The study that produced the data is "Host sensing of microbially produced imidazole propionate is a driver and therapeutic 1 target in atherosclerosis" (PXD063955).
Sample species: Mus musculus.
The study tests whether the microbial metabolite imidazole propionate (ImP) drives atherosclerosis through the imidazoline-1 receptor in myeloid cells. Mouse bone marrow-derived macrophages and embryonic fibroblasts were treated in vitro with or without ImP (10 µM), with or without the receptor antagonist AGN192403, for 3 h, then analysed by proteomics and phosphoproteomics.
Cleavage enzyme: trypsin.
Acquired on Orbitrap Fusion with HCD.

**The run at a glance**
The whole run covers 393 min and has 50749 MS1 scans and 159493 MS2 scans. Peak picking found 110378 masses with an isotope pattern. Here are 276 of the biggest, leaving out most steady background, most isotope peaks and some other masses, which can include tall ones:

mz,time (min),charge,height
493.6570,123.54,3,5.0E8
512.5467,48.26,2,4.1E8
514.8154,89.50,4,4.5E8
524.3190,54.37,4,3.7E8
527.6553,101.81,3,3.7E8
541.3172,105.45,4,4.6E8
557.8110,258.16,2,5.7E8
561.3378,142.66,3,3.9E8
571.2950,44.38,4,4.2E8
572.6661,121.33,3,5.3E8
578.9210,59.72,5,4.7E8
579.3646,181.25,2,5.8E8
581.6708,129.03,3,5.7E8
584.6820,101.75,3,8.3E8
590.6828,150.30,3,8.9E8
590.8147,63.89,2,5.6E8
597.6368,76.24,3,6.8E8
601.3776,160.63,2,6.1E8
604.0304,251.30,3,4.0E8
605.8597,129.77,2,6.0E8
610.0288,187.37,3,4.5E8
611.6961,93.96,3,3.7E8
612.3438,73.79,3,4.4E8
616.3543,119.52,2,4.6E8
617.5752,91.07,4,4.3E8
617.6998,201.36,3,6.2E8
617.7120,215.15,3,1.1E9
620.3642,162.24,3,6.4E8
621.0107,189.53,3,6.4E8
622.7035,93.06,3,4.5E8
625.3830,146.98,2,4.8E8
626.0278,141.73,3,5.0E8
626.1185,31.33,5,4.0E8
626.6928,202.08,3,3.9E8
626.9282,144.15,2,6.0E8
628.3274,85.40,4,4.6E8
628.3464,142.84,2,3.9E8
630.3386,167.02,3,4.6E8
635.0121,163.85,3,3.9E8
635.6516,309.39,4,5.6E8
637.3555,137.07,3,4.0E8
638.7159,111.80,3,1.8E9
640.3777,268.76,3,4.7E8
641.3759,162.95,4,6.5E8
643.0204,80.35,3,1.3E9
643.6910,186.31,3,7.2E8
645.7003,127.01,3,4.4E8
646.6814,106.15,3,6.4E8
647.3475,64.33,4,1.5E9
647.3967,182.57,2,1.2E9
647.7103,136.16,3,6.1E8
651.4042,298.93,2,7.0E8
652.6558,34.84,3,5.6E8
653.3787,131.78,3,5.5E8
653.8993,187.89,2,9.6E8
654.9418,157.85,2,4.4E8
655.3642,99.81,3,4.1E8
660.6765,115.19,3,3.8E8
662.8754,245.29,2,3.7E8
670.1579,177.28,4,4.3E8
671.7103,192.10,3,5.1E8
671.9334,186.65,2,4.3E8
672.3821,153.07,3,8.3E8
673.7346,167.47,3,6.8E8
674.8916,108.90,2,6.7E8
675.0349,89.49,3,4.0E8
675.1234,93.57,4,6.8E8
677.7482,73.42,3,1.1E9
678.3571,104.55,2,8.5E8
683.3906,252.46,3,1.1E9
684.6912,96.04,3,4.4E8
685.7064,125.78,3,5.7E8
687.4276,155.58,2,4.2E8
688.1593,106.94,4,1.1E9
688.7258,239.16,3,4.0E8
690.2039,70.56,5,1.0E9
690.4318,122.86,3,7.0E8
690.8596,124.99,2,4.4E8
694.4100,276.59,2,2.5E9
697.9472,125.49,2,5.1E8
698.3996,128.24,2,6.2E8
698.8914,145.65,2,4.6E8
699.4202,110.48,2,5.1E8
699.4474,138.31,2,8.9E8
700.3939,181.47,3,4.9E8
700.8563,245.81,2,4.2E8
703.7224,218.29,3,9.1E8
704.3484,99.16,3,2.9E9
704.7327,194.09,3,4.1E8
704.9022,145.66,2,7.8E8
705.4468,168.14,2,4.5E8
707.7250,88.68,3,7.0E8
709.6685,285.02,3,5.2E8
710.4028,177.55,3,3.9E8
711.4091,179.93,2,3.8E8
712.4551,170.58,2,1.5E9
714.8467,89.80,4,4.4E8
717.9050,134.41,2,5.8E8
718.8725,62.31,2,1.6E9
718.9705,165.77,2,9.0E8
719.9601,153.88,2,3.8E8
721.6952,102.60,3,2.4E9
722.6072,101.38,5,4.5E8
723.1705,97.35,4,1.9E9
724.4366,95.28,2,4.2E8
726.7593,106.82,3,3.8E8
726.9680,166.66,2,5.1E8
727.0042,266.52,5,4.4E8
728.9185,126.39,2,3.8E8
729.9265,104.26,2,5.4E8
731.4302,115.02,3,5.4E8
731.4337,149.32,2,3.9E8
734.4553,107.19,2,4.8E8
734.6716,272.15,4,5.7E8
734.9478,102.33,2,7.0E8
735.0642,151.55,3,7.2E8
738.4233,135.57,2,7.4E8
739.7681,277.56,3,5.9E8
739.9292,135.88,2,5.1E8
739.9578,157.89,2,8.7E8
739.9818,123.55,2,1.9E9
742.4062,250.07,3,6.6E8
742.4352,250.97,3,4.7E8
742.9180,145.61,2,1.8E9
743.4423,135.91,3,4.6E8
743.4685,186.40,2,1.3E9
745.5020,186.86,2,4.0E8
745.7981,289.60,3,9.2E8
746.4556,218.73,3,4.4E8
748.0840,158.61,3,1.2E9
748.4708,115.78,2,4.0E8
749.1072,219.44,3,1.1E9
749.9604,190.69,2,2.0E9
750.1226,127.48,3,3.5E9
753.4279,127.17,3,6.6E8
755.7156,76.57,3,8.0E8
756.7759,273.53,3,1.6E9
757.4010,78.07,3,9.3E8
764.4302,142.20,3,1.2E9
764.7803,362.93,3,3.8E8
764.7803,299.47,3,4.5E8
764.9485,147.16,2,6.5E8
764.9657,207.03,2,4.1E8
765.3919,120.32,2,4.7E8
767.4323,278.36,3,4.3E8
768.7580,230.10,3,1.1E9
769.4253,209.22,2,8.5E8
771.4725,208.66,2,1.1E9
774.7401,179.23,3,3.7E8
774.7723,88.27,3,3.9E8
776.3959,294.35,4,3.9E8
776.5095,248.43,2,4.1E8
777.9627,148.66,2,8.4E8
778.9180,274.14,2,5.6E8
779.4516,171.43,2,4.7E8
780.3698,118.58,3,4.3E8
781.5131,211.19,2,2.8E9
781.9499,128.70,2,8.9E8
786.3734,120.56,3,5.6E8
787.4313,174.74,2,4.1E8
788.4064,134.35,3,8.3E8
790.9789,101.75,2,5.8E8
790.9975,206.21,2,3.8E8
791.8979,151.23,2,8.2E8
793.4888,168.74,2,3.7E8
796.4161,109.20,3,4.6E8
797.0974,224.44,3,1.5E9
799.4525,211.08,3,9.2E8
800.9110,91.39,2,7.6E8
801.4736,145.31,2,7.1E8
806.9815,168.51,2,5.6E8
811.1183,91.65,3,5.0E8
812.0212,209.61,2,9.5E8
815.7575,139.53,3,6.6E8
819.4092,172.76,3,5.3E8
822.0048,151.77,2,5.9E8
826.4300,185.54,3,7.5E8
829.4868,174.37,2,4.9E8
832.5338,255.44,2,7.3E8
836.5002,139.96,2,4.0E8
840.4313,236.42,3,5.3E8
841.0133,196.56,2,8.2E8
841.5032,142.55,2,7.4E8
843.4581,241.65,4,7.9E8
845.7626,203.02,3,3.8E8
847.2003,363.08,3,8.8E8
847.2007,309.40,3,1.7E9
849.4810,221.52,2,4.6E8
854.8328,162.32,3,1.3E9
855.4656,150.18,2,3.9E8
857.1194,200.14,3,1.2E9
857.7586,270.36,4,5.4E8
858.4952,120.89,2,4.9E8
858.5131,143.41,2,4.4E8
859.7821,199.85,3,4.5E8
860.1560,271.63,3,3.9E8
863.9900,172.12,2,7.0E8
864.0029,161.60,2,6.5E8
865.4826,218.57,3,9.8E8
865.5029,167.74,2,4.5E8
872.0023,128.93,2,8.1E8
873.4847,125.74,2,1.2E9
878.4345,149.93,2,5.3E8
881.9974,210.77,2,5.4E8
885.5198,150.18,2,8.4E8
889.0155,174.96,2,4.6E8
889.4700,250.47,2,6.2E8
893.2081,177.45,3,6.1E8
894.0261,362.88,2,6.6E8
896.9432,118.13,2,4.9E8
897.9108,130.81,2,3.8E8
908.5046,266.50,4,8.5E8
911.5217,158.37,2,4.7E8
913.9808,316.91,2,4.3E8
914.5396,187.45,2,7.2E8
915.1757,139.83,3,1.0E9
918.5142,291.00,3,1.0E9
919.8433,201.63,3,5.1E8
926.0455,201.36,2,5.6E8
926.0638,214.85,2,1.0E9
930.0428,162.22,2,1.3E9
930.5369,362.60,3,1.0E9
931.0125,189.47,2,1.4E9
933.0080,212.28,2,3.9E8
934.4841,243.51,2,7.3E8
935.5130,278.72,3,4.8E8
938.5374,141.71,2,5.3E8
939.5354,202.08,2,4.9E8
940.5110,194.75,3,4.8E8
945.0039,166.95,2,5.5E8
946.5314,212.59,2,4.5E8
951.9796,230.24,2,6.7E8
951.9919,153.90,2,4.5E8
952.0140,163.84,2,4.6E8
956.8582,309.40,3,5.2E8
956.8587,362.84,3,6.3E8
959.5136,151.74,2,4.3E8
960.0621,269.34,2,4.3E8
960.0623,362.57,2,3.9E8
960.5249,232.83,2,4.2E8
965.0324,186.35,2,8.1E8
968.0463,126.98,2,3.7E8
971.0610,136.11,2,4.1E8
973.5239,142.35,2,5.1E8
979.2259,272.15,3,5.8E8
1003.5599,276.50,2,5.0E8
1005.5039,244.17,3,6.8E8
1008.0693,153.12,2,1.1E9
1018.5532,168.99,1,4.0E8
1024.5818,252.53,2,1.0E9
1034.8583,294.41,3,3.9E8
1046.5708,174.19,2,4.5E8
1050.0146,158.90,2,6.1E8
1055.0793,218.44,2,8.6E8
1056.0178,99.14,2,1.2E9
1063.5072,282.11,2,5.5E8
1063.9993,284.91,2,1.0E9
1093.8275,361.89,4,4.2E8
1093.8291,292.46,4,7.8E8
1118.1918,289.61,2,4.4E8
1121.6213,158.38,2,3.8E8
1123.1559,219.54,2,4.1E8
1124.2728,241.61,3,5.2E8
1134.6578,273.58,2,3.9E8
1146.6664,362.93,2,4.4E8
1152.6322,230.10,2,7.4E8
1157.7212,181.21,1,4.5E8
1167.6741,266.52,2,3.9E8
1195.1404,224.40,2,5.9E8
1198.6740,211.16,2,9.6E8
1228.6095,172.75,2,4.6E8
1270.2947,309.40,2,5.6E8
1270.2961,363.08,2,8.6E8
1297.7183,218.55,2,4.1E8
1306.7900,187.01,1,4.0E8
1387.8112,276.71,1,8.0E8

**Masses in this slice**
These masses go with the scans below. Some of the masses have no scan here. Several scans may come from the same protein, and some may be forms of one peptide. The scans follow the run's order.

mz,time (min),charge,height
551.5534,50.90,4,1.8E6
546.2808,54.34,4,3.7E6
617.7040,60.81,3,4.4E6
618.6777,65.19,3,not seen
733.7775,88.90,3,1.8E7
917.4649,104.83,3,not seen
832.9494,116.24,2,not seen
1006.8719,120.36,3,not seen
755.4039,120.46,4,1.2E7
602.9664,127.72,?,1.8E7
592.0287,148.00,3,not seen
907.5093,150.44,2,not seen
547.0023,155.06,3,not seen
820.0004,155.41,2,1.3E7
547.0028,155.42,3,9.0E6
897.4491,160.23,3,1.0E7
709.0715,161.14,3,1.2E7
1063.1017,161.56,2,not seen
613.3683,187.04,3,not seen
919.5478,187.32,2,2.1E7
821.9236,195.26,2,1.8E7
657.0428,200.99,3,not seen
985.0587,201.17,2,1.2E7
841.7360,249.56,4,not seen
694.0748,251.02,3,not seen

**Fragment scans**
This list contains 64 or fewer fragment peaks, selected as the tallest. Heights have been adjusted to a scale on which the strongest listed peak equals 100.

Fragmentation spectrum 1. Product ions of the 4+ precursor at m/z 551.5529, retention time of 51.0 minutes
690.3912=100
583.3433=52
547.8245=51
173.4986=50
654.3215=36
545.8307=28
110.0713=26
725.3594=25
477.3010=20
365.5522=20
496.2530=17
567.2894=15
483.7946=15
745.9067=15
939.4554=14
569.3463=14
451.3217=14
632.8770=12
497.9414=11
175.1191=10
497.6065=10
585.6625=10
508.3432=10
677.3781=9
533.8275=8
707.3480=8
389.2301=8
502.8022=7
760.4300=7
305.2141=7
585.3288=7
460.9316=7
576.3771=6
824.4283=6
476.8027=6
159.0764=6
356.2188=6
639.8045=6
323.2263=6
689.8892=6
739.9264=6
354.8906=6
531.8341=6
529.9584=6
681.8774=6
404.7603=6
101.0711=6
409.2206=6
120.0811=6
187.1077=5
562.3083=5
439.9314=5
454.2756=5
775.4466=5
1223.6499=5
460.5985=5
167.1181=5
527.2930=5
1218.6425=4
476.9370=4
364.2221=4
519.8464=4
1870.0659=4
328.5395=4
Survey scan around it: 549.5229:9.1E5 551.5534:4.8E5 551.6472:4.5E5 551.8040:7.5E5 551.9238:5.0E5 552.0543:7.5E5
Plausible peptides:
1. (tmtpro)-RPLHSAQAVDVASASSFR | 0.99
Source protein: Aminopeptidase B (Rnpep, Q8VCT3)
Matched peaks: 690.39 = b10(2+), 583.34 = b8(2+), 547.82 = b7(2+), 654.32 = y6, 110.07 = imm(H), 725.36 = y7, 365.55 = b7(3+), 496.25 = y4, 567.29 = y5, 483.79 = b6(2+), 939.46 = y9, 632.88 = b9(2+), 175.12 = y1, 707.35 = y7-H2O, 389.23 = b8(3+), 305.21 = whole tag, 460.93 = b10(3+) iso1, 824.43 = y8, 159.08 = SA internal, 739.93 = b11(2+), 681.88 = b10-NH3(2+), 404.76 = b4(2+), 101.07 = imm(Q), 409.22 = y3, 120.08 = imm(F), 775.45 = b12(2+), 460.60 = b10(3+)

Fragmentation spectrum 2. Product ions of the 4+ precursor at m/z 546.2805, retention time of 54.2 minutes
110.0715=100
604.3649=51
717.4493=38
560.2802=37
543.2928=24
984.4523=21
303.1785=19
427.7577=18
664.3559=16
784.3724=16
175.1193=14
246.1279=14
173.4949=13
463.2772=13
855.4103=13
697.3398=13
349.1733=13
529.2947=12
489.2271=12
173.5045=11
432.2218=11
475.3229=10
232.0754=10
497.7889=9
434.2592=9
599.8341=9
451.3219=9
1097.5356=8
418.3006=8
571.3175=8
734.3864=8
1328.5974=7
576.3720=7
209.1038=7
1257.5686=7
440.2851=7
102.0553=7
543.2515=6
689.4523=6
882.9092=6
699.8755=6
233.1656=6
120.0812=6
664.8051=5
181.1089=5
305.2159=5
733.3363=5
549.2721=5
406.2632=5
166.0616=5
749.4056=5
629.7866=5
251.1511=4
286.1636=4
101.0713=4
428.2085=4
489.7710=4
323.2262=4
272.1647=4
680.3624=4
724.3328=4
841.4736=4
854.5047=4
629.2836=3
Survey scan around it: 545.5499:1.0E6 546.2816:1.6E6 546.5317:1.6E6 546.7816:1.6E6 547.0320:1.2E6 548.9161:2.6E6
Plausible peptides:
1. (tmtpro)-IGELHAC(cam)IEASHQEQR | 0.99
Source protein: Nuclear mitotic apparatus protein 1 (Numa1, E9Q7G0)
Matched peaks: 110.07 = imm(H), 604.36 = b3, 717.45 = b4, 560.28 = y4, 543.29 = b7(2+), 984.45 = y8, 303.18 = y2, 427.76 = b5(2+), 664.36 = b9(2+), 784.37 = y6, 175.12 = y1, 463.28 = b6(2+), 855.41 = y7, 697.34 = y5, 349.17 = y5(2+), 489.23 = y12(3+), 432.22 = y3, 475.32 = b2, 232.08 = AC(cam) internal, 599.83 = b8(2+), 1097.54 = y9, 418.30 = b1, 734.39 = b11-H2O(2+), 1328.60 = y11, 576.37 = a3, 209.10 = HA internal, 1257.57 = y10, 102.06 = imm(E), 543.25 = y4-NH3, 689.45 = a4, 882.91 = y15(2+), 699.88 = b10(2+), 664.81 = y11(2+), 181.11 = HA-CO internal, 305.22 = whole tag, 733.34 = y12(2+), 549.27 = y9(2+), 629.79 = y10(2+) iso1, 251.15 = LH internal, 101.07 = imm(Q), 428.21 = y7(2+), 724.33 = y12-H2O(2+), 854.50 = b5, 629.28 = y10(2+)

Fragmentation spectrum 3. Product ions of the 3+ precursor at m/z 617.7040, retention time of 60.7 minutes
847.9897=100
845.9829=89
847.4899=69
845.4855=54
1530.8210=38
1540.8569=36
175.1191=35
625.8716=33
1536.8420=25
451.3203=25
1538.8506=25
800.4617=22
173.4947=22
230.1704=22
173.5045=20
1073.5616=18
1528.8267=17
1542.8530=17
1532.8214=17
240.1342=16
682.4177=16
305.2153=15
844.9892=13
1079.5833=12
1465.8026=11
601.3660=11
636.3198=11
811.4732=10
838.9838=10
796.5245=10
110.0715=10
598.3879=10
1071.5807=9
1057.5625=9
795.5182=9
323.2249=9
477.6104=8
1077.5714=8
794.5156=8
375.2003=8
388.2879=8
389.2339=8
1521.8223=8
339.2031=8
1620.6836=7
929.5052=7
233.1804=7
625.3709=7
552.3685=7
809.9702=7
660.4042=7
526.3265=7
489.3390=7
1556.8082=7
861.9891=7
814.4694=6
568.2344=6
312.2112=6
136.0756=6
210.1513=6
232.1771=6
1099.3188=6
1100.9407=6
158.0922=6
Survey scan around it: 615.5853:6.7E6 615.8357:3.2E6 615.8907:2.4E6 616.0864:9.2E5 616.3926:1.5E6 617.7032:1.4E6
Plausible peptides:
1. (tmtpro)-GK(tmtpro)QEAQLLAER | 0.99
Source protein: Nuclear mitotic apparatus protein 1 (Numa1, E9Q7G0)
Matched peaks: 175.12 = y1, 625.87 = b6(2+), 800.46 = y7, 682.42 = b7(2+), 305.22 = whole tag, 601.37 = y5, 1057.56 = y9, 375.20 = y3, 929.51 = y8, 526.33 = b4(2+), 158.09 = y1-NH3

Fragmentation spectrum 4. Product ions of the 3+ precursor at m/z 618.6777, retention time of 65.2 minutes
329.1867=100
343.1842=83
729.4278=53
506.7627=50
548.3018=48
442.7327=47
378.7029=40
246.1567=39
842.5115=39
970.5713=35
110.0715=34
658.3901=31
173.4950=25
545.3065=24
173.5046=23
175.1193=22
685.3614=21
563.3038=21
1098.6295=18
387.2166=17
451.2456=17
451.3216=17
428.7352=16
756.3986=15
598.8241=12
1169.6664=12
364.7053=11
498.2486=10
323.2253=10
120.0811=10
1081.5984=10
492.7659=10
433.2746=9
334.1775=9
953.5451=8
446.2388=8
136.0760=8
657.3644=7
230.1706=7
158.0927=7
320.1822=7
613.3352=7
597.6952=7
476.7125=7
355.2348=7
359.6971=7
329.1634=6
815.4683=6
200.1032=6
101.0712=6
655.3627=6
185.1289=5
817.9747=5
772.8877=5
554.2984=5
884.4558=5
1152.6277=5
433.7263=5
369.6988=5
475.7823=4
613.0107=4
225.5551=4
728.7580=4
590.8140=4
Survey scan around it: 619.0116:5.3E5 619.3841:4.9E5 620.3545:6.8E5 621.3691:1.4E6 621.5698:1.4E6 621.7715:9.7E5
Plausible peptides:
1. (tmtpro)-QDHAQQLAIVAEAR | 0.99
Source protein: Nuclear mitotic apparatus protein 1 (Numa1, E9Q7G0)
Matched peaks: 343.18 = b3(2+), 729.43 = y7, 506.76 = b6(2+), 548.30 = b2, 442.73 = b5(2+), 378.70 = b4(2+), 246.16 = y2, 842.51 = y8, 970.57 = y9, 110.07 = imm(H), 658.39 = y6, 545.31 = y5, 175.12 = y1, 685.36 = b3, 563.30 = b7(2+), 1098.63 = y10, 756.40 = b4, 598.82 = b8(2+), 1169.67 = y11, 498.25 = b6-NH3(2+), 1081.60 = y10-NH3, 433.27 = b1, 334.18 = b3-H2O(2+), 953.55 = y9-NH3, 446.24 = y4, 657.36 = a3, 158.09 = y1-NH3, 355.23 = AIVA internal, 200.10 = AQ internal, 101.07 = imm(Q), 655.36 = b9(2+), 185.13 = LA internal, 554.30 = b7-H2O(2+), 884.46 = b5, 433.73 = b5-H2O(2+), 369.70 = b4-H2O(2+)

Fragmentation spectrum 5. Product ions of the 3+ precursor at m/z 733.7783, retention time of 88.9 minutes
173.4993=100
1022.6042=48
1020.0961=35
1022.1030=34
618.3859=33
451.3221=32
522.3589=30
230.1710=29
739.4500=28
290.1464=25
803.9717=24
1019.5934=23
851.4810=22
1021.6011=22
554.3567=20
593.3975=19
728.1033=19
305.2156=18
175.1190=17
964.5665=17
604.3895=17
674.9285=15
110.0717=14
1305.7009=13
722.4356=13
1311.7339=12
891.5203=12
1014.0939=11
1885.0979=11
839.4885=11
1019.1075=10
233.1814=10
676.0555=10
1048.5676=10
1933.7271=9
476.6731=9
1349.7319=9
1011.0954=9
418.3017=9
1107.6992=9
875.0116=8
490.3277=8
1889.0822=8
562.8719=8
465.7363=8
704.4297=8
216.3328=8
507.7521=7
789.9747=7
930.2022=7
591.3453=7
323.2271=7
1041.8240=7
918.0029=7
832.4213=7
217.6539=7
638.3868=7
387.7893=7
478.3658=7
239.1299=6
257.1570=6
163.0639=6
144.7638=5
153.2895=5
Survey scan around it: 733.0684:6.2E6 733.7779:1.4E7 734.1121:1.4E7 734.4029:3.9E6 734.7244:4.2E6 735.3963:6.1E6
Plausible peptides:
1. (tmtpro)-LK(tmtpro)EQQLEEAAK(tmtpro) | 0.99
Source protein: Nuclear mitotic apparatus protein 1 (Numa1, E9Q7G0)
Matched peaks: 618.39 = b5(2+), 451.32 = y1, 522.36 = y2, 739.45 = b7(2+), 803.97 = b8(2+), 851.48 = y5, 554.36 = b4(2+), 593.40 = y3, 728.10 = precursor-NH3(3+), 305.22 = whole tag, 964.57 = y6, 674.93 = b6(2+), 722.44 = y4, 891.52 = y10(2+), 839.49 = b9(2+), 1349.73 = y9, 418.30 = b1, 1107.70 = b4, 875.01 = b10(2+), 490.33 = b3(2+), 704.43 = y4-H2O, 217.65 = y1-NH3(2+)

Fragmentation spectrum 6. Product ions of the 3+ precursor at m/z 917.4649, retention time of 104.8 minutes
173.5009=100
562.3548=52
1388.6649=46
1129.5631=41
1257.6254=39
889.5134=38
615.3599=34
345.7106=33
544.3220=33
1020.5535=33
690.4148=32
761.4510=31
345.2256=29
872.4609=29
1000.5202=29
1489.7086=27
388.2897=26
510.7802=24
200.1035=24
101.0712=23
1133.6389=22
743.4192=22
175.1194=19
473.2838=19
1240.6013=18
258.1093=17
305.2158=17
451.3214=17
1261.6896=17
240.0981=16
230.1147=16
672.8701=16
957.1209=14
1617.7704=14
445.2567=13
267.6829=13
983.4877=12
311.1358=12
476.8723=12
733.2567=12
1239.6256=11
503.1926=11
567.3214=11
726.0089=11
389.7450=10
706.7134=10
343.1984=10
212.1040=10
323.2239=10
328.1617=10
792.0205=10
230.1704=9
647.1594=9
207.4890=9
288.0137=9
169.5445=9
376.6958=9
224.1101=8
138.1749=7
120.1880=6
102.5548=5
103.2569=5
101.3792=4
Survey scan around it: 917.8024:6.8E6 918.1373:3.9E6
Plausible peptides:
1. K(tmtpro)EQAQMLQTMQEQEQAAQGLR | 0.99
Source protein: Nuclear mitotic apparatus protein 1 (Numa1, E9Q7G0)
Matched peaks: 562.35 = b2, 1388.66 = y12, 1129.56 = y10, 1257.63 = y11, 889.51 = b5, 615.36 = y6, 345.71 = b3(2+), 544.32 = y5, 1020.55 = b6, 690.41 = b3, 761.45 = b4, 345.23 = y3, 872.46 = y8, 1000.52 = y9, 1489.71 = y13, 510.78 = b6(2+), 200.10 = QA internal, 101.07 = imm(Q), 1133.64 = b7, 743.42 = y7, 175.12 = y1, 473.28 = y4, 1240.60 = y11-NH3, 258.11 = EQ internal, 305.22 = whole tag, 1261.69 = b8, 240.10 = EQ-H2O internal, 230.11 = QT internal, 672.87 = b9-H2O(2+), 1617.77 = y14, 445.26 = b5(2+), 983.49 = y9-NH3, 567.32 = b7(2+), 343.20 = LQT internal, 212.10 = QT-H2O internal, 328.16 = QAQ internal

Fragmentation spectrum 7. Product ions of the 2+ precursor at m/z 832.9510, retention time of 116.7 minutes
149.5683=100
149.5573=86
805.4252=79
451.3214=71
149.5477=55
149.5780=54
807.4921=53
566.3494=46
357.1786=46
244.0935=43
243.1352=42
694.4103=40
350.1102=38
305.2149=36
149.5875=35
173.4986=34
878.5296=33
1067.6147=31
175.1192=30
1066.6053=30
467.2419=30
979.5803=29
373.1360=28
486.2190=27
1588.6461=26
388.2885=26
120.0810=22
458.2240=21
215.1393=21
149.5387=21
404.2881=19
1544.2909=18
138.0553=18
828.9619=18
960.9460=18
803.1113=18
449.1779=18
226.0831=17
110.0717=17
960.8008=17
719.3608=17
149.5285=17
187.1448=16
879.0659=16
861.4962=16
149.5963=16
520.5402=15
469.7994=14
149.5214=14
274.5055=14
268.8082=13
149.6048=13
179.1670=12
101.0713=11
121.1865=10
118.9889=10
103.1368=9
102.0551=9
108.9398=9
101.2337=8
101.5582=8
Plausible peptides:
1. LENELSTALQDK(tmtpro) | 0.99
Source protein: Nuclear mitotic apparatus protein 1 (Numa1, E9Q7G0)
Matched peaks: 451.32 = y1, 807.49 = y4, 566.35 = y2, 357.18 = b3, 243.14 = b2, 694.41 = y3, 305.21 = whole tag, 878.53 = y5, 1067.61 = y7 iso1, 1066.61 = y7, 979.58 = y6, 373.14 = ENE internal, 486.22 = b4, 458.22 = a4, 215.14 = a2, 861.50 = y5-NH3, 101.07 = imm(Q), 102.06 = imm(E)

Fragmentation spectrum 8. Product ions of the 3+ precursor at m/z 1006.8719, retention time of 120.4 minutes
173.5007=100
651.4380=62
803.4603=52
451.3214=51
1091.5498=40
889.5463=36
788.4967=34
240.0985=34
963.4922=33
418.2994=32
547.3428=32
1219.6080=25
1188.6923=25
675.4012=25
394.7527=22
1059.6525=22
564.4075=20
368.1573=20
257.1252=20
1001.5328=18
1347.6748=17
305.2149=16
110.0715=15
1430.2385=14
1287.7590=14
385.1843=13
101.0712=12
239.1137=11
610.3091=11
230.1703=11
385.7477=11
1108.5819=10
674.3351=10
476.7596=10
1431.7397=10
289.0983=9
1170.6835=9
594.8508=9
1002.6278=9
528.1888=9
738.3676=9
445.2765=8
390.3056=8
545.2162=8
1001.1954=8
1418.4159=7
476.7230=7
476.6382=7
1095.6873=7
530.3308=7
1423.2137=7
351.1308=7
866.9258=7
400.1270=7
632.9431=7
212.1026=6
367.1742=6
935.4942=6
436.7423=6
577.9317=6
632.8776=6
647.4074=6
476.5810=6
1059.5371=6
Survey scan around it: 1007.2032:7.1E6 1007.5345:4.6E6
Plausible peptides:
1. (tmtpro)-LEQQC(cam)QQQQQQVEGLTHSLK(tmtpro) | 0.99
Source protein: Nuclear mitotic apparatus protein 1 (Numa1, E9Q7G0)
Matched peaks: 651.44 = y3, 803.46 = b4, 451.32 = y1, 1091.55 = b6, 889.55 = y5, 788.50 = y4, 963.49 = b5, 418.30 = b1, 547.34 = b2, 1219.61 = b7, 1188.69 = y8, 675.40 = b3, 394.75 = y4(2+), 1059.65 = y7, 564.41 = y2, 257.13 = QQ internal, 1001.53 = precursor-NH3(3+) iso1, 1347.67 = b8, 305.21 = whole tag, 110.07 = imm(H), 1287.76 = y9, 385.18 = QQQ internal, 101.07 = imm(Q), 239.11 = TH internal, 385.75 = y4-H2O(2+), 1108.58 = y16(2+), 289.10 = QC(cam) internal, 1170.68 = y8-H2O, 594.85 = y8(2+), 1002.63 = y6, 445.28 = y5(2+), 390.31 = a1, 545.22 = QQC(cam)Q internal, 1001.20 = precursor-NH3(3+), 530.33 = y7(2+), 935.49 = a5, 647.41 = a3

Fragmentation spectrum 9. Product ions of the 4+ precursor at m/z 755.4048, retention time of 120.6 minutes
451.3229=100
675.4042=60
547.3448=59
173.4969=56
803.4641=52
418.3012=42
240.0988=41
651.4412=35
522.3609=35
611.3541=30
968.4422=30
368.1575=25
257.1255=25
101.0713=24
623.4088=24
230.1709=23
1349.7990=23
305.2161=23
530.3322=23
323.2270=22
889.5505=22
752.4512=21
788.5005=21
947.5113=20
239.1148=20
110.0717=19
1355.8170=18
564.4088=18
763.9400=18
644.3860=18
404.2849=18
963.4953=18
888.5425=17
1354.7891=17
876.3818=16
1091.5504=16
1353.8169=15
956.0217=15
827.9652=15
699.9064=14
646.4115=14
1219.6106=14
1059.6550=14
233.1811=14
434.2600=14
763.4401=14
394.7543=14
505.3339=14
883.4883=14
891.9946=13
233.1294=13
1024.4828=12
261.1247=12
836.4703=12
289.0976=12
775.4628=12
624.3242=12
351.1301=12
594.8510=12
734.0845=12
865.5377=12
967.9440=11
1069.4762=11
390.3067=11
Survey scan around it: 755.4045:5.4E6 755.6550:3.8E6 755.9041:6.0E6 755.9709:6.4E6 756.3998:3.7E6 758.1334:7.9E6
Same neutral mass as scan 8, in a different charge state and at about the same time. Recurring here: scan 8's y2, y3, y4, y4(2+), y5, y7, y7(2+) and y8(2+).
Plausible peptides:
1. (tmtpro)-LEQQC(cam)QQQQQQVEGLTHSLK(tmtpro) | 0.99
Source protein: Nuclear mitotic apparatus protein 1 (Numa1, E9Q7G0)
Matched peaks: 451.32 = y1, 675.40 = b3, 547.34 = b2, 803.46 = b4, 418.30 = b1, 651.44 = y3, 257.13 = QQ internal, 101.07 = imm(Q), 305.22 = whole tag, 530.33 = y7(2+), 889.55 = y5, 788.50 = y4, 239.11 = TH internal, 110.07 = imm(H), 564.41 = y2, 763.94 = y11-NH3(2+), 644.39 = y9(2+), 963.50 = b5, 1091.55 = b6, 956.02 = y14-NH3(2+), 827.97 = y12-NH3(2+), 699.91 = y10-NH3(2+), 1219.61 = b7, 1059.66 = y7, 763.44 = y11-H2O(2+), 394.75 = y4(2+), 891.99 = y13-NH3(2+), 836.47 = y12(2+), 289.10 = QC(cam) internal, 594.85 = y8(2+), 390.31 = a1

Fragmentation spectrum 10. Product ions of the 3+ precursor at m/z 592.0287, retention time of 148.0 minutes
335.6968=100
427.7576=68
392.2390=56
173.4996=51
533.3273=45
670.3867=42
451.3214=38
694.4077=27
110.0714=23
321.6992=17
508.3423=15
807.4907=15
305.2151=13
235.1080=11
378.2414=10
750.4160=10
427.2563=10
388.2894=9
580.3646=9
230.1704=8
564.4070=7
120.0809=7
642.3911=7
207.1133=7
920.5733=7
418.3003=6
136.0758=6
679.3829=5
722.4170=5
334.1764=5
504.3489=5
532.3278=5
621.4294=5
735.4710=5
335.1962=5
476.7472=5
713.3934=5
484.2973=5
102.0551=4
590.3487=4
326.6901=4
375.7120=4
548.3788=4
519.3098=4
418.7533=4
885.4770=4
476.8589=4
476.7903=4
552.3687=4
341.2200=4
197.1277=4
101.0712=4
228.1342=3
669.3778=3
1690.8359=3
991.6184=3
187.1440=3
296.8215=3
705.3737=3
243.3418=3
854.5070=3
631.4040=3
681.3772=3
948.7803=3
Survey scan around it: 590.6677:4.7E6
Plausible peptides:
1. (tmtpro)-IDHLALLNEK(tmtpro) | 0.99
Source protein: Nuclear mitotic apparatus protein 1 (Numa1, E9Q7G0)
Matched peaks: 335.70 = b3(2+), 427.76 = b5(2+), 392.24 = b4(2+), 533.33 = b2, 670.39 = b3, 451.32 = y1, 694.41 = y3, 110.07 = imm(H), 807.49 = y4, 305.22 = whole tag, 580.36 = y2, 642.39 = a3, 920.57 = y5, 418.30 = b1, 484.30 = b6(2+), 102.06 = imm(E), 326.69 = b3-H2O(2+), 418.75 = b5-H2O(2+), 341.22 = LLN internal, 228.13 = LN internal, 991.62 = y6, 854.51 = b5

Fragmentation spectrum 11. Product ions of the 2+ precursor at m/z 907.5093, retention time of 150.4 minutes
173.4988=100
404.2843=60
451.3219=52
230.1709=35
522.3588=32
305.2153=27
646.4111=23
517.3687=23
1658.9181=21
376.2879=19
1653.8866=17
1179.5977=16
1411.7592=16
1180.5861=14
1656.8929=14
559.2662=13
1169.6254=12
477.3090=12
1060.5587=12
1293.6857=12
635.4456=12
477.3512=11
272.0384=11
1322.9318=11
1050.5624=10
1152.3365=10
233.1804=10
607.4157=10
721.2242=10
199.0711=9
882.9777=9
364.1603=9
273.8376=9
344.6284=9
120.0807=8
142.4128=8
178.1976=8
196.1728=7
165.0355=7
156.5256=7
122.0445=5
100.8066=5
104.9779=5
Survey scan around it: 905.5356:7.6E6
Plausible peptides:
1. (tmtpro)-VIEGSEMELAK(tmtpro) | 0.90
Source protein: Nuclear mitotic apparatus protein 1 (Numa1, E9Q7G0)
Matched peaks: 404.28 = b1, 451.32 = y1, 522.36 = y2, 305.22 = whole tag, 646.41 = b3, 517.37 = b2, 376.29 = a1, 1179.60 = b8, 635.45 = y3

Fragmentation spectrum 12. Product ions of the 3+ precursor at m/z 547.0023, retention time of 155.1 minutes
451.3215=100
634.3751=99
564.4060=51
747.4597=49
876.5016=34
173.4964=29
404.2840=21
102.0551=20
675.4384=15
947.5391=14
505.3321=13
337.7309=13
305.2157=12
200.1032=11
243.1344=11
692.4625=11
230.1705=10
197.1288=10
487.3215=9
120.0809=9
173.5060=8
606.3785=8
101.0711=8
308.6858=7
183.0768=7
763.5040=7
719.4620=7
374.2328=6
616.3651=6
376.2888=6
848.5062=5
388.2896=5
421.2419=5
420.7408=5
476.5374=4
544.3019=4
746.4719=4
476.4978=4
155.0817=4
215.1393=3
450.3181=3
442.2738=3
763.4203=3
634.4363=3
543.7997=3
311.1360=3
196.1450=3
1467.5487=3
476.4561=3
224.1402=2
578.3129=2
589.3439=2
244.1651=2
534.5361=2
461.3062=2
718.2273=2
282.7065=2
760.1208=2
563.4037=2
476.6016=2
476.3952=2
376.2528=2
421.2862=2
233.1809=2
Plausible peptides:
1. (tmtpro)-VTELEAQLK(tmtpro) | 0.99
Source protein: Nuclear mitotic apparatus protein 1 (Numa1, E9Q7G0)
Matched peaks: 451.32 = y1, 634.38 = b3, 564.41 = y2, 747.46 = b4, 876.50 = b5, 404.28 = b1, 102.06 = imm(E), 675.44 = y3-NH3, 947.54 = b6, 505.33 = b2, 305.22 = whole tag, 200.10 = AQ internal, 243.13 = EL internal, 692.46 = y3, 487.32 = b2-H2O, 606.38 = a3, 101.07 = imm(Q), 763.50 = y4, 719.46 = a4, 616.37 = b3-H2O, 376.29 = a1, 848.51 = a5, 746.47 = y4-NH3, 215.14 = EL-CO internal, 282.71 = y2(2+)

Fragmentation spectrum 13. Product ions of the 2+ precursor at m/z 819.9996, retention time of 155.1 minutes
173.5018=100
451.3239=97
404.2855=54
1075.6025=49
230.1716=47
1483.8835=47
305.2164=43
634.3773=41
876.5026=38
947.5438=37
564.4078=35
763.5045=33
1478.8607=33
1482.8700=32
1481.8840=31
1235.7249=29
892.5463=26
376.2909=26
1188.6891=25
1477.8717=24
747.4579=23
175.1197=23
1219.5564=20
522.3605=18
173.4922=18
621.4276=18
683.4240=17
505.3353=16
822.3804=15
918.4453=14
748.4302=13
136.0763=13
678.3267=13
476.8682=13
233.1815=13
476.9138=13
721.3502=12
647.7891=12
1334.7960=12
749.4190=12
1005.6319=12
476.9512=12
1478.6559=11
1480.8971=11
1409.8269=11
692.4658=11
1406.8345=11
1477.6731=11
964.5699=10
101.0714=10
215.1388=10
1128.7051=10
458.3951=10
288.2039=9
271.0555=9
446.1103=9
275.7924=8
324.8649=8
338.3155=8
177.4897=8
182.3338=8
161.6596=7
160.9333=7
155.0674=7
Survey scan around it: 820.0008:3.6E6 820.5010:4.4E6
Same neutral mass as scan 12, in a different charge state and at about the same time. Shared peaks include that scan's b3, b4, b5, b6, y1, y2, y3 and y4.
Plausible peptides:
1. (tmtpro)-VTELEAQLK(tmtpro) | 0.99
Source protein: Nuclear mitotic apparatus protein 1 (Numa1, E9Q7G0)
Matched peaks: 451.32 = y1, 404.29 = b1, 1075.60 = b7, 305.22 = whole tag, 634.38 = b3, 876.50 = b5, 947.54 = b6, 564.41 = y2, 763.50 = y4, 1235.72 = y8, 892.55 = y5, 376.29 = a1, 1188.69 = b8, 747.46 = b4, 505.34 = b2, 1005.63 = y6, 692.47 = y3, 101.07 = imm(Q)

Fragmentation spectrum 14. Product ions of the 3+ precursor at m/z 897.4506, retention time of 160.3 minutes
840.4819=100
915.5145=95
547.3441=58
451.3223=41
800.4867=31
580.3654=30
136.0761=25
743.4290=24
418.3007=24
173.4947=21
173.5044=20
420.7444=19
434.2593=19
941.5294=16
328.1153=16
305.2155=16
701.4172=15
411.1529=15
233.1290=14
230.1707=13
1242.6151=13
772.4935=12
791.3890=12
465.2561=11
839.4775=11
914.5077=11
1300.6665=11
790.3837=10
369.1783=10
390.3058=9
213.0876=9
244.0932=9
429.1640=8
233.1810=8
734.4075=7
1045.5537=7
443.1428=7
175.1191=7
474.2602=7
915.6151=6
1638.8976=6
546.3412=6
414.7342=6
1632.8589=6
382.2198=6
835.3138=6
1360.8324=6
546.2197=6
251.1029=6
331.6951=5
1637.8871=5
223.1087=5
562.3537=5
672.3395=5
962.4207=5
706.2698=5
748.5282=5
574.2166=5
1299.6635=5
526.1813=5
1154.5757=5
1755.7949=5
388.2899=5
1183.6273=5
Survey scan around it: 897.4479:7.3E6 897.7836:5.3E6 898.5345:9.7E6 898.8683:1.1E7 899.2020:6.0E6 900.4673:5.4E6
Plausible peptides:
1. (tmtpro)-IEPGVDPDDTYNETPYEK(tmtpro) | 0.99
Source protein: Aminopeptidase B (Rnpep, Q8VCT3)
Matched peaks: 840.48 = y4, 915.51 = b6, 547.34 = b2, 451.32 = y1, 800.49 = b5, 580.37 = y2, 136.08 = imm(Y), 743.43 = y3, 418.30 = b1, 420.74 = y4(2+), 941.53 = y5, 328.12 = DPD internal, 305.22 = whole tag, 701.42 = b4, 1242.62 = b9, 772.49 = a5, 369.18 = PGVD internal, 390.31 = a1, 213.09 = DP internal, 244.09 = NE internal, 429.16 = PDDT internal, 443.14 = DPDD internal, 562.35 = y2-H2O, 706.27 = PDDTYN internal

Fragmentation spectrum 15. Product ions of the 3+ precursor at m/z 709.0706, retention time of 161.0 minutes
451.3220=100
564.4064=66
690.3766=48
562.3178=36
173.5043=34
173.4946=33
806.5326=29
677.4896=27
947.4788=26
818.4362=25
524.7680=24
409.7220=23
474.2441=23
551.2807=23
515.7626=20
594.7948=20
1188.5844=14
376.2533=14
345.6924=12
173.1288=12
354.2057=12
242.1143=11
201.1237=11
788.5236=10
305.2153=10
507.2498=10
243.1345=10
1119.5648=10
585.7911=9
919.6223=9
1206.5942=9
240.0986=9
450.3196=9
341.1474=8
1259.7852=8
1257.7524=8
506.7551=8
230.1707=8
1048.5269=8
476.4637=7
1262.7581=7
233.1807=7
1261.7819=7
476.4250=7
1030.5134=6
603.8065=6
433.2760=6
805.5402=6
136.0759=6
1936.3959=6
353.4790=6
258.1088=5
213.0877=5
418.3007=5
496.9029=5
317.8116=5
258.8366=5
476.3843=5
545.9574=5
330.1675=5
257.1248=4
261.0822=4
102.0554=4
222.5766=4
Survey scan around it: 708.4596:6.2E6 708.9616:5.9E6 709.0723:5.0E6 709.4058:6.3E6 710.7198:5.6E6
Plausible peptides:
1. (tmtpro)-AGEQQETASLELLK(tmtpro) | 0.99
Source protein: Nuclear mitotic apparatus protein 1 (Numa1, E9Q7G0)
Matched peaks: 451.32 = y1, 564.41 = y2, 690.38 = b4, 562.32 = b3, 806.53 = y4, 677.49 = y3, 947.48 = b6, 818.44 = b5, 1188.58 = b9-H2O, 376.25 = b1, 173.13 = SL-CO internal, 201.12 = SL internal, 788.52 = y4-H2O, 305.22 = whole tag, 243.13 = LE internal, 1119.56 = b8, 919.62 = y5, 1206.59 = b9, 240.10 = EQ-H2O internal, 1048.53 = b7, 1030.51 = b7-H2O, 433.28 = b2, 258.11 = EQ internal, 330.17 = SLE internal, 257.12 = QQ internal, 102.06 = imm(E)

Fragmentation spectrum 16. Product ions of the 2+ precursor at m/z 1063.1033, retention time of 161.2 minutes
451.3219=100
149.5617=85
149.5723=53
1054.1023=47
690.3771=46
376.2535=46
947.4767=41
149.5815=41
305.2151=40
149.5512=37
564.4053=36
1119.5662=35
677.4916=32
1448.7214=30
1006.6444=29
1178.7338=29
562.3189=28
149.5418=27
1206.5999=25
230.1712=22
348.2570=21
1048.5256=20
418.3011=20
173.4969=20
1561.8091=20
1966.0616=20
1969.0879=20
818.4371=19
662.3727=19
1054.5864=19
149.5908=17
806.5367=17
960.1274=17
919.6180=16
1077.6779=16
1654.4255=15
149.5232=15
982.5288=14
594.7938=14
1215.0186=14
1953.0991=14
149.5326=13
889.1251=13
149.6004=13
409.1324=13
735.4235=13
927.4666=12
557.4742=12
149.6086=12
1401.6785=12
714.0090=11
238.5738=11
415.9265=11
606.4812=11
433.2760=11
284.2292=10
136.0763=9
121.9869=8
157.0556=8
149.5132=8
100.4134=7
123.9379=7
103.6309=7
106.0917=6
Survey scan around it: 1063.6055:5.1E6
The same neutral mass as scan 15, in a different charge state and at about the same time. Recurring here: scan 15's b7, b8, b9, y1, y2, y3, y4 and y5.
Plausible peptides:
1. (tmtpro)-AGEQQETASLELLK(tmtpro) | 0.99
Source protein: Nuclear mitotic apparatus protein 1 (Numa1, E9Q7G0)
Matched peaks: 451.32 = y1, 1054.10 = precursor-H2O(2+), 690.38 = b4, 376.25 = b1, 947.48 = b6, 305.22 = whole tag, 564.41 = y2, 1119.57 = b8, 677.49 = y3, 1448.72 = b11, 1006.64 = y6, 1178.73 = y8, 562.32 = b3, 1206.60 = b9, 348.26 = a1, 1048.53 = b7, 1561.81 = b12, 818.44 = b5, 1054.59 = precursor-NH3(2+), 806.54 = y4, 919.62 = y5, 1077.68 = y7, 433.28 = b2

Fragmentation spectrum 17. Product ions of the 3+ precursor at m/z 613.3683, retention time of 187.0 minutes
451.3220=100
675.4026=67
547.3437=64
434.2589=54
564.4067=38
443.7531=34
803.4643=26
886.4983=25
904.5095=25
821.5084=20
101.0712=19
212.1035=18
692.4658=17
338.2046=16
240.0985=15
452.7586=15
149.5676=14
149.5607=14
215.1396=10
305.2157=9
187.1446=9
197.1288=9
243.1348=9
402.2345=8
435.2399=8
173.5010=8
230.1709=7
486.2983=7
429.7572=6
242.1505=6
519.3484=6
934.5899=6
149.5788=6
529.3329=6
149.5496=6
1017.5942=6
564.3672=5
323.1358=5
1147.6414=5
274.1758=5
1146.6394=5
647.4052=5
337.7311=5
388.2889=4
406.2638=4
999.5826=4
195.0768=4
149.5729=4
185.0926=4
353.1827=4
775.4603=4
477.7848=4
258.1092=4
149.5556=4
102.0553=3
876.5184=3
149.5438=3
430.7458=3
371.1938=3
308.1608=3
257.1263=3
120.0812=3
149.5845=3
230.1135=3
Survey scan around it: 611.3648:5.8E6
Plausible peptides:
1. (tmtpro)-ELQQTLEQLK(tmtpro) | 0.99
Source protein: Nuclear mitotic apparatus protein 1 (Numa1, E9Q7G0)
Matched peaks: 451.32 = y1, 675.40 = b3, 547.34 = b2, 434.26 = b1, 564.41 = y2, 803.46 = b4, 886.50 = b5-H2O, 904.51 = b5, 821.51 = y4, 101.07 = imm(Q), 212.10 = QT-H2O internal, 692.47 = y3, 240.10 = EQ-H2O internal, 215.14 = TL internal, 305.22 = whole tag, 187.14 = TL-CO internal, 197.13 = TL-H2O internal, 243.13 = LE internal, 242.15 = LQ internal, 519.35 = a2, 934.59 = y5, 529.33 = b2-H2O, 1017.59 = b6, 1147.64 = b7 iso1, 1146.64 = b7, 647.41 = a3, 406.26 = a1, 999.58 = b6-H2O, 353.18 = LEQ-H2O internal, 258.11 = EQ internal, 102.06 = imm(E), 876.52 = a5, 371.19 = LEQ internal, 257.13 = QQ internal, 230.11 = QT internal

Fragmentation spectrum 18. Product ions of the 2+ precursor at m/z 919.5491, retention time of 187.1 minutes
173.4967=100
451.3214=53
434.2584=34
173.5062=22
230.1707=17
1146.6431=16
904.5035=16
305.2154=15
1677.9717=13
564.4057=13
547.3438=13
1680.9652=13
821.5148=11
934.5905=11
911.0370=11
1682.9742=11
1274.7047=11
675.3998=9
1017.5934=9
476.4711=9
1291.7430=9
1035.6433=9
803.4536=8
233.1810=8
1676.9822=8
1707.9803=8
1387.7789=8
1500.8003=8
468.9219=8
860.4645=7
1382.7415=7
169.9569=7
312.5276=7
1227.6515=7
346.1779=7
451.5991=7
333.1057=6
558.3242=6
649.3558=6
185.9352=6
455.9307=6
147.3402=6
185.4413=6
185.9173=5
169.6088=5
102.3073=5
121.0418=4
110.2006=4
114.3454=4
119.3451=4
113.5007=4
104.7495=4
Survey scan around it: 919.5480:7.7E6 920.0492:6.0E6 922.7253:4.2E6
Same neutral mass as scan 17, at another charge and at about the same time. Recurring here: scan 17's b4, b5, b6, b7, y1, y2, y4 and y5.
Plausible peptides:
1. (tmtpro)-ELQQTLEQLK(tmtpro) | 0.99
Source protein: Nuclear mitotic apparatus protein 1 (Numa1, E9Q7G0)
Matched peaks: 451.32 = y1, 434.26 = b1, 1146.64 = b7, 904.50 = b5, 305.22 = whole tag, 564.41 = y2, 547.34 = b2, 821.51 = y4, 934.59 = y5, 911.04 = precursor-NH3(2+), 1274.70 = b8, 675.40 = b3, 1017.59 = b6, 1291.74 = y8, 1035.64 = y6, 803.45 = b4, 1387.78 = b9

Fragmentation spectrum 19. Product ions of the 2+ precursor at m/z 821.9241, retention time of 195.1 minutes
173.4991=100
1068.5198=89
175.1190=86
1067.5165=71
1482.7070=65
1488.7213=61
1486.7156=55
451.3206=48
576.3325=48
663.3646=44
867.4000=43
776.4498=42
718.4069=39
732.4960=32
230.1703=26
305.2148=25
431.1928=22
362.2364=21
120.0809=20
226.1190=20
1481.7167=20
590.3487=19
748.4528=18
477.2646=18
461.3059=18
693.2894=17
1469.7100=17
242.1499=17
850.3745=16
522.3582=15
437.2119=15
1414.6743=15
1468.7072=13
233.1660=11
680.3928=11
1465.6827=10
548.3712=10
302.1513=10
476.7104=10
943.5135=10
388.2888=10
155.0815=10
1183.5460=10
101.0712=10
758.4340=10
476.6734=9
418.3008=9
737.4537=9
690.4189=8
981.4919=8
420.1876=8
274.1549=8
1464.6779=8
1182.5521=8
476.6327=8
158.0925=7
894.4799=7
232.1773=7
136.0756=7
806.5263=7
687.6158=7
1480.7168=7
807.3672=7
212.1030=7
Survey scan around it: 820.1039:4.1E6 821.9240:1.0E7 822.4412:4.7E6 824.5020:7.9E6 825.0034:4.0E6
Plausible peptides:
1. (tmtpro)-GVDSIPGFEFDR | 0.99
Source protein: Aminopeptidase B (Rnpep, Q8VCT3)
Matched peaks: 1068.52 = y9 iso1, 175.12 = y1, 1067.52 = y9, 576.33 = b3, 663.36 = b4, 867.40 = y7, 776.45 = b5, 305.21 = whole tag, 431.19 = PGFE internal, 362.24 = b1, 120.08 = imm(F), 748.45 = a5, 461.31 = b2, 693.29 = PGFEFD internal, 850.37 = y7-NH3, 437.21 = y3, 302.15 = PGF internal, 1183.55 = y10 iso1, 758.43 = b5-H2O, 420.19 = y3-NH3, 1182.55 = y10, 158.09 = y1-NH3

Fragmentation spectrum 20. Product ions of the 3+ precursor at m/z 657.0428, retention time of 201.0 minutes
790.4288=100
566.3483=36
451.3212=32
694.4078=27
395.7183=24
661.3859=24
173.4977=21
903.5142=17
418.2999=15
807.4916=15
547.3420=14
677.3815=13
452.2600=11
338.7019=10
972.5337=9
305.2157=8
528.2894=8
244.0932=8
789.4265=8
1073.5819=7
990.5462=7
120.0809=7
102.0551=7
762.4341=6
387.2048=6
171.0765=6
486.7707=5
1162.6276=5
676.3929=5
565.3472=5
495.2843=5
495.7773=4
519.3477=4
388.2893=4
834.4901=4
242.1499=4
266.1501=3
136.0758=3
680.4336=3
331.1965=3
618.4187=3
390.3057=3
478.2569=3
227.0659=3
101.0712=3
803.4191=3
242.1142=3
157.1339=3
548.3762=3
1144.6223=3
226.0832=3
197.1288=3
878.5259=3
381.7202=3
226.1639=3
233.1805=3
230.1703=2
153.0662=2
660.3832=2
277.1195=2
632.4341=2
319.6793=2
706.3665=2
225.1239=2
Against scan 7, this peptide measures about 304.22 Da heavier. The peaks in common include that scan's y1, y2, y3, y4 and y5. Moved by the same mass: scan 7's b2 to 547.34, b3 to 661.39, b4 to 790.43.
Plausible peptides:
1. (tmtpro)-LENELSTALQDK(tmtpro) | 0.99
Source protein: Nuclear mitotic apparatus protein 1 (Numa1, E9Q7G0)
Matched peaks: 790.43 = b4, 566.35 = y2, 451.32 = y1, 694.41 = y3, 661.39 = b3, 903.51 = b5, 418.30 = b1, 807.49 = y4, 547.34 = b2, 677.38 = y3-NH3, 338.70 = y3-H2O(2+), 972.53 = b6-H2O, 305.22 = whole tag, 244.09 = EN internal, 1073.58 = b7-H2O, 990.55 = b6, 102.06 = imm(E), 762.43 = a4, 1162.63 = b8, 676.39 = y3-H2O, 519.35 = a2, 242.15 = LQ internal, 390.31 = a1, 101.07 = imm(Q), 1144.62 = b8-H2O, 226.08 = EN-H2O internal, 878.53 = y5, 226.16 = y1(2+)

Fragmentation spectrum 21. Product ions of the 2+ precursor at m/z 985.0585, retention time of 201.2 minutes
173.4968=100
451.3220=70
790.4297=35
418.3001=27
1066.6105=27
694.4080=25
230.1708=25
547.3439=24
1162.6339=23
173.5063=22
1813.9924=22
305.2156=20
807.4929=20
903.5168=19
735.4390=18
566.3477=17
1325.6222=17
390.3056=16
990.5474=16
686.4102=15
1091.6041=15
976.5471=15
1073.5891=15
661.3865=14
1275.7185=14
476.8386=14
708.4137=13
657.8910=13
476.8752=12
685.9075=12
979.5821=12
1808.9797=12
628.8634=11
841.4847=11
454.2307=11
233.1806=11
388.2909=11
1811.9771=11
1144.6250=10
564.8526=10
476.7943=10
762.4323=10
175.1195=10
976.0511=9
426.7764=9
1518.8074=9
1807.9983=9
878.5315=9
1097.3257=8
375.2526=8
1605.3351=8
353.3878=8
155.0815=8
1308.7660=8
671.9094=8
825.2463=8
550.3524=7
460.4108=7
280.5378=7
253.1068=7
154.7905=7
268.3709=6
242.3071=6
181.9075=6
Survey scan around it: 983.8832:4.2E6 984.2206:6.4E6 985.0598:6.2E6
Same neutral mass as scan 20, in a different charge state and at about the same time. Recurring here: that scan's b5, b6, b8, y1, y2, y3, y4 and y5.
Plausible peptides:
1. (tmtpro)-LENELSTALQDK(tmtpro) | 0.99
Source protein: Nuclear mitotic apparatus protein 1 (Numa1, E9Q7G0)
Matched peaks: 451.32 = y1, 790.43 = b4, 418.30 = b1, 1066.61 = y7, 694.41 = y3, 547.34 = b2, 1162.63 = b8, 305.22 = whole tag, 807.49 = y4, 903.52 = b5, 566.35 = y2, 390.31 = a1, 990.55 = b6, 1091.60 = b7, 976.55 = precursor-NH3(2+), 1073.59 = b7-H2O, 661.39 = b3, 1275.72 = b9, 979.58 = y6, 1144.63 = b8-H2O, 762.43 = a4, 976.05 = precursor-H2O(2+), 1518.81 = b11, 878.53 = y5

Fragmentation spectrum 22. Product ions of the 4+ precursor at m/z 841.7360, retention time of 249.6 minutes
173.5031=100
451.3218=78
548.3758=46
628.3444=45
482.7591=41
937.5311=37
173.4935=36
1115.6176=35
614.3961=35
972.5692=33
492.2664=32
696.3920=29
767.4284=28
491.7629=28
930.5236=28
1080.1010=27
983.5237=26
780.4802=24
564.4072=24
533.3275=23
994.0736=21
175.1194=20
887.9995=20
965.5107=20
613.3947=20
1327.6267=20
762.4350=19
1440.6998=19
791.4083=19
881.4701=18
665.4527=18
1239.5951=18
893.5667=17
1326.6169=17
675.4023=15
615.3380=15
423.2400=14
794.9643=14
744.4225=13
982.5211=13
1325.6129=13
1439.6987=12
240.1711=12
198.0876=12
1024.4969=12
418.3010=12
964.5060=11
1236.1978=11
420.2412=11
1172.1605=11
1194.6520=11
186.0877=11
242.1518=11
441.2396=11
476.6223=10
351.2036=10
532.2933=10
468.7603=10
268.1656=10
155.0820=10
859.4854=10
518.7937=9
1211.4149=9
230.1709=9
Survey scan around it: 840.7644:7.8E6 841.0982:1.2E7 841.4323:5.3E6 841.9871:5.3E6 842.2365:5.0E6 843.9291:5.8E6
Plausible peptides:
1. (tmtpro)-LQESPAPEK(tmtpro)GEVLGDALQLDTLK(tmtpro) | 0.99
Source protein: Nuclear mitotic apparatus protein 1 (Numa1, E9Q7G0)
Matched peaks: 451.32 = y1, 937.53 = b12(2+), 1115.62 = b16(2+), 930.52 = b6, 1080.10 = b15(2+), 780.48 = y4, 564.41 = y2, 994.07 = b13(2+), 888.00 = b11(2+), 762.44 = b4, 665.45 = y3, 893.57 = y5, 675.40 = b3, 794.96 = b9(2+), 744.42 = b4-H2O, 418.30 = b1, 1236.20 = b18(2+), 1172.16 = b17(2+), 859.49 = b5
Another precursor seems to contribute: (tmtpro)-DLYANTVLSGGTTMYPGIADR [z=3] - 175.12 = y1, 533.33 = b2, 628.34 = y6, 696.39 = b3, 767.43 = b4, 791.41 = y7, 881.47 = b5, 982.52 = b6, 1325.61 = y13

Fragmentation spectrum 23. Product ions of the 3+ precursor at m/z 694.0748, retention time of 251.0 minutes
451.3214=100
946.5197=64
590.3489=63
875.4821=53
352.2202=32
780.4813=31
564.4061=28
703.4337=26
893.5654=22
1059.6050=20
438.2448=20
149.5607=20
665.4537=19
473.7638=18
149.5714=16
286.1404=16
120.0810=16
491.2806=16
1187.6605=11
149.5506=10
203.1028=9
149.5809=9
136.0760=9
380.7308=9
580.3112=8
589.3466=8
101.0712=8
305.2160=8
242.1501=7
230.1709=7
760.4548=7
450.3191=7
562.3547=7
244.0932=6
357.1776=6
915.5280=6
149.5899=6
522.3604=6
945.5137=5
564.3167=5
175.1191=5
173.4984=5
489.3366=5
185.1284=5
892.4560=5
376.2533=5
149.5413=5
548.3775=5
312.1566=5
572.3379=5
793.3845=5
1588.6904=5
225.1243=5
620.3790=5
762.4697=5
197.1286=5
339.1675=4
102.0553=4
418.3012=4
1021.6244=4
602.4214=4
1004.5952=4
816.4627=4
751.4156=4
Against scan 22, this peptide measures about 1283.71 Da lighter. The peaks in common include that scan's y1, y2, y3, y4 and y5.
Plausible peptides:
1. (tmtpro)-GEVLGDALQLDTLK(tmtpro) | 0.99
Source protein: Nuclear mitotic apparatus protein 1 (Numa1, E9Q7G0)
Matched peaks: 451.32 = y1, 946.52 = b7, 590.35 = b3, 875.48 = b6, 780.48 = y4, 564.41 = y2, 703.43 = b4, 893.57 = y5, 1059.61 = b8, 665.45 = y3, 286.14 = LGD internal, 491.28 = b2, 1187.66 = b9, 101.07 = imm(Q), 305.22 = whole tag, 242.15 = LQ internal, 760.45 = b5, 562.35 = a3, 244.09 = GDA internal, 357.18 = QLD internal, 185.13 = AL internal, 572.34 = b3-H2O, 762.47 = y4-H2O, 102.06 = imm(E), 1021.62 = y6, 1004.60 = y6-NH3

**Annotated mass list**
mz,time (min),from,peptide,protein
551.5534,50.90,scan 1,(tmtpro)-RPLHSAQAVDVASASSFR,Rnpep
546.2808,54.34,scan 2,(tmtpro)-IGELHAC(cam)IEASHQEQR,Numa1
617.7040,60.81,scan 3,(tmtpro)-GK(tmtpro)QEAQLLAER,Numa1
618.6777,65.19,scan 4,(tmtpro)-QDHAQQLAIVAEAR,Numa1
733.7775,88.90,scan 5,(tmtpro)-LK(tmtpro)EQQLEEAAK(tmtpro),Numa1
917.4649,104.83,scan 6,K(tmtpro)EQAQMLQTMQEQEQAAQGLR,Numa1
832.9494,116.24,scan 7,LENELSTALQDK(tmtpro),Numa1
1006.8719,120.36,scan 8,(tmtpro)-LEQQC(cam)QQQQQQVEGLTHSLK(tmtpro),Numa1
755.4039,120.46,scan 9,(tmtpro)-LEQQC(cam)QQQQQQVEGLTHSLK(tmtpro),Numa1
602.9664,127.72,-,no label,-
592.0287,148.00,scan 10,(tmtpro)-IDHLALLNEK(tmtpro),Numa1
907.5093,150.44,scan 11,(tmtpro)-VIEGSEMELAK(tmtpro),Numa1
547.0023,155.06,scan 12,(tmtpro)-VTELEAQLK(tmtpro),Numa1
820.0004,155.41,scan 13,(tmtpro)-VTELEAQLK(tmtpro),Numa1
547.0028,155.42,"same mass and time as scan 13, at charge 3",(tmtpro)-VTELEAQLK(tmtpro),Numa1
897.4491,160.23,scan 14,(tmtpro)-IEPGVDPDDTYNETPYEK(tmtpro),Rnpep
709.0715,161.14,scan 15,(tmtpro)-AGEQQETASLELLK(tmtpro),Numa1
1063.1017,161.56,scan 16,(tmtpro)-AGEQQETASLELLK(tmtpro),Numa1
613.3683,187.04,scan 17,(tmtpro)-ELQQTLEQLK(tmtpro),Numa1
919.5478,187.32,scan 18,(tmtpro)-ELQQTLEQLK(tmtpro),Numa1
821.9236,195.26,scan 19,(tmtpro)-GVDSIPGFEFDR,Rnpep
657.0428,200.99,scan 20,(tmtpro)-LENELSTALQDK(tmtpro),Numa1
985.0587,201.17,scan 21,(tmtpro)-LENELSTALQDK(tmtpro),Numa1
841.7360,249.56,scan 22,(tmtpro)-LQESPAPEK(tmtpro)GEVLGDALQLDTLK(tmtpro),Numa1
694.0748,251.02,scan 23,(tmtpro)-GEVLGDALQLDTLK(tmtpro),Numa1

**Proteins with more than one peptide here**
- Scans 1, 14 and 19: 3 peptides of Aminopeptidase B (Rnpep, Q8VCT3). These scans cover residues 15-32, 399-416 and 470-481 of its 650 residues.
- Scans 2, 3, 4, 5, 6, 7, 8, 9, 10, 11, 12, 13, 15, 16, 17, 18, 20, 21, 22 and 23: 14 peptides of Nuclear mitotic apparatus protein 1 (Numa1, E9Q7G0). These scans cover residues 87-97, 256-265, 360-371, 395-417, 442-452, 524-544, 556-566, 573-586, 646-661, 667-675, 913-926, 1069-1078 and 1128-1147 of its 2094 residues.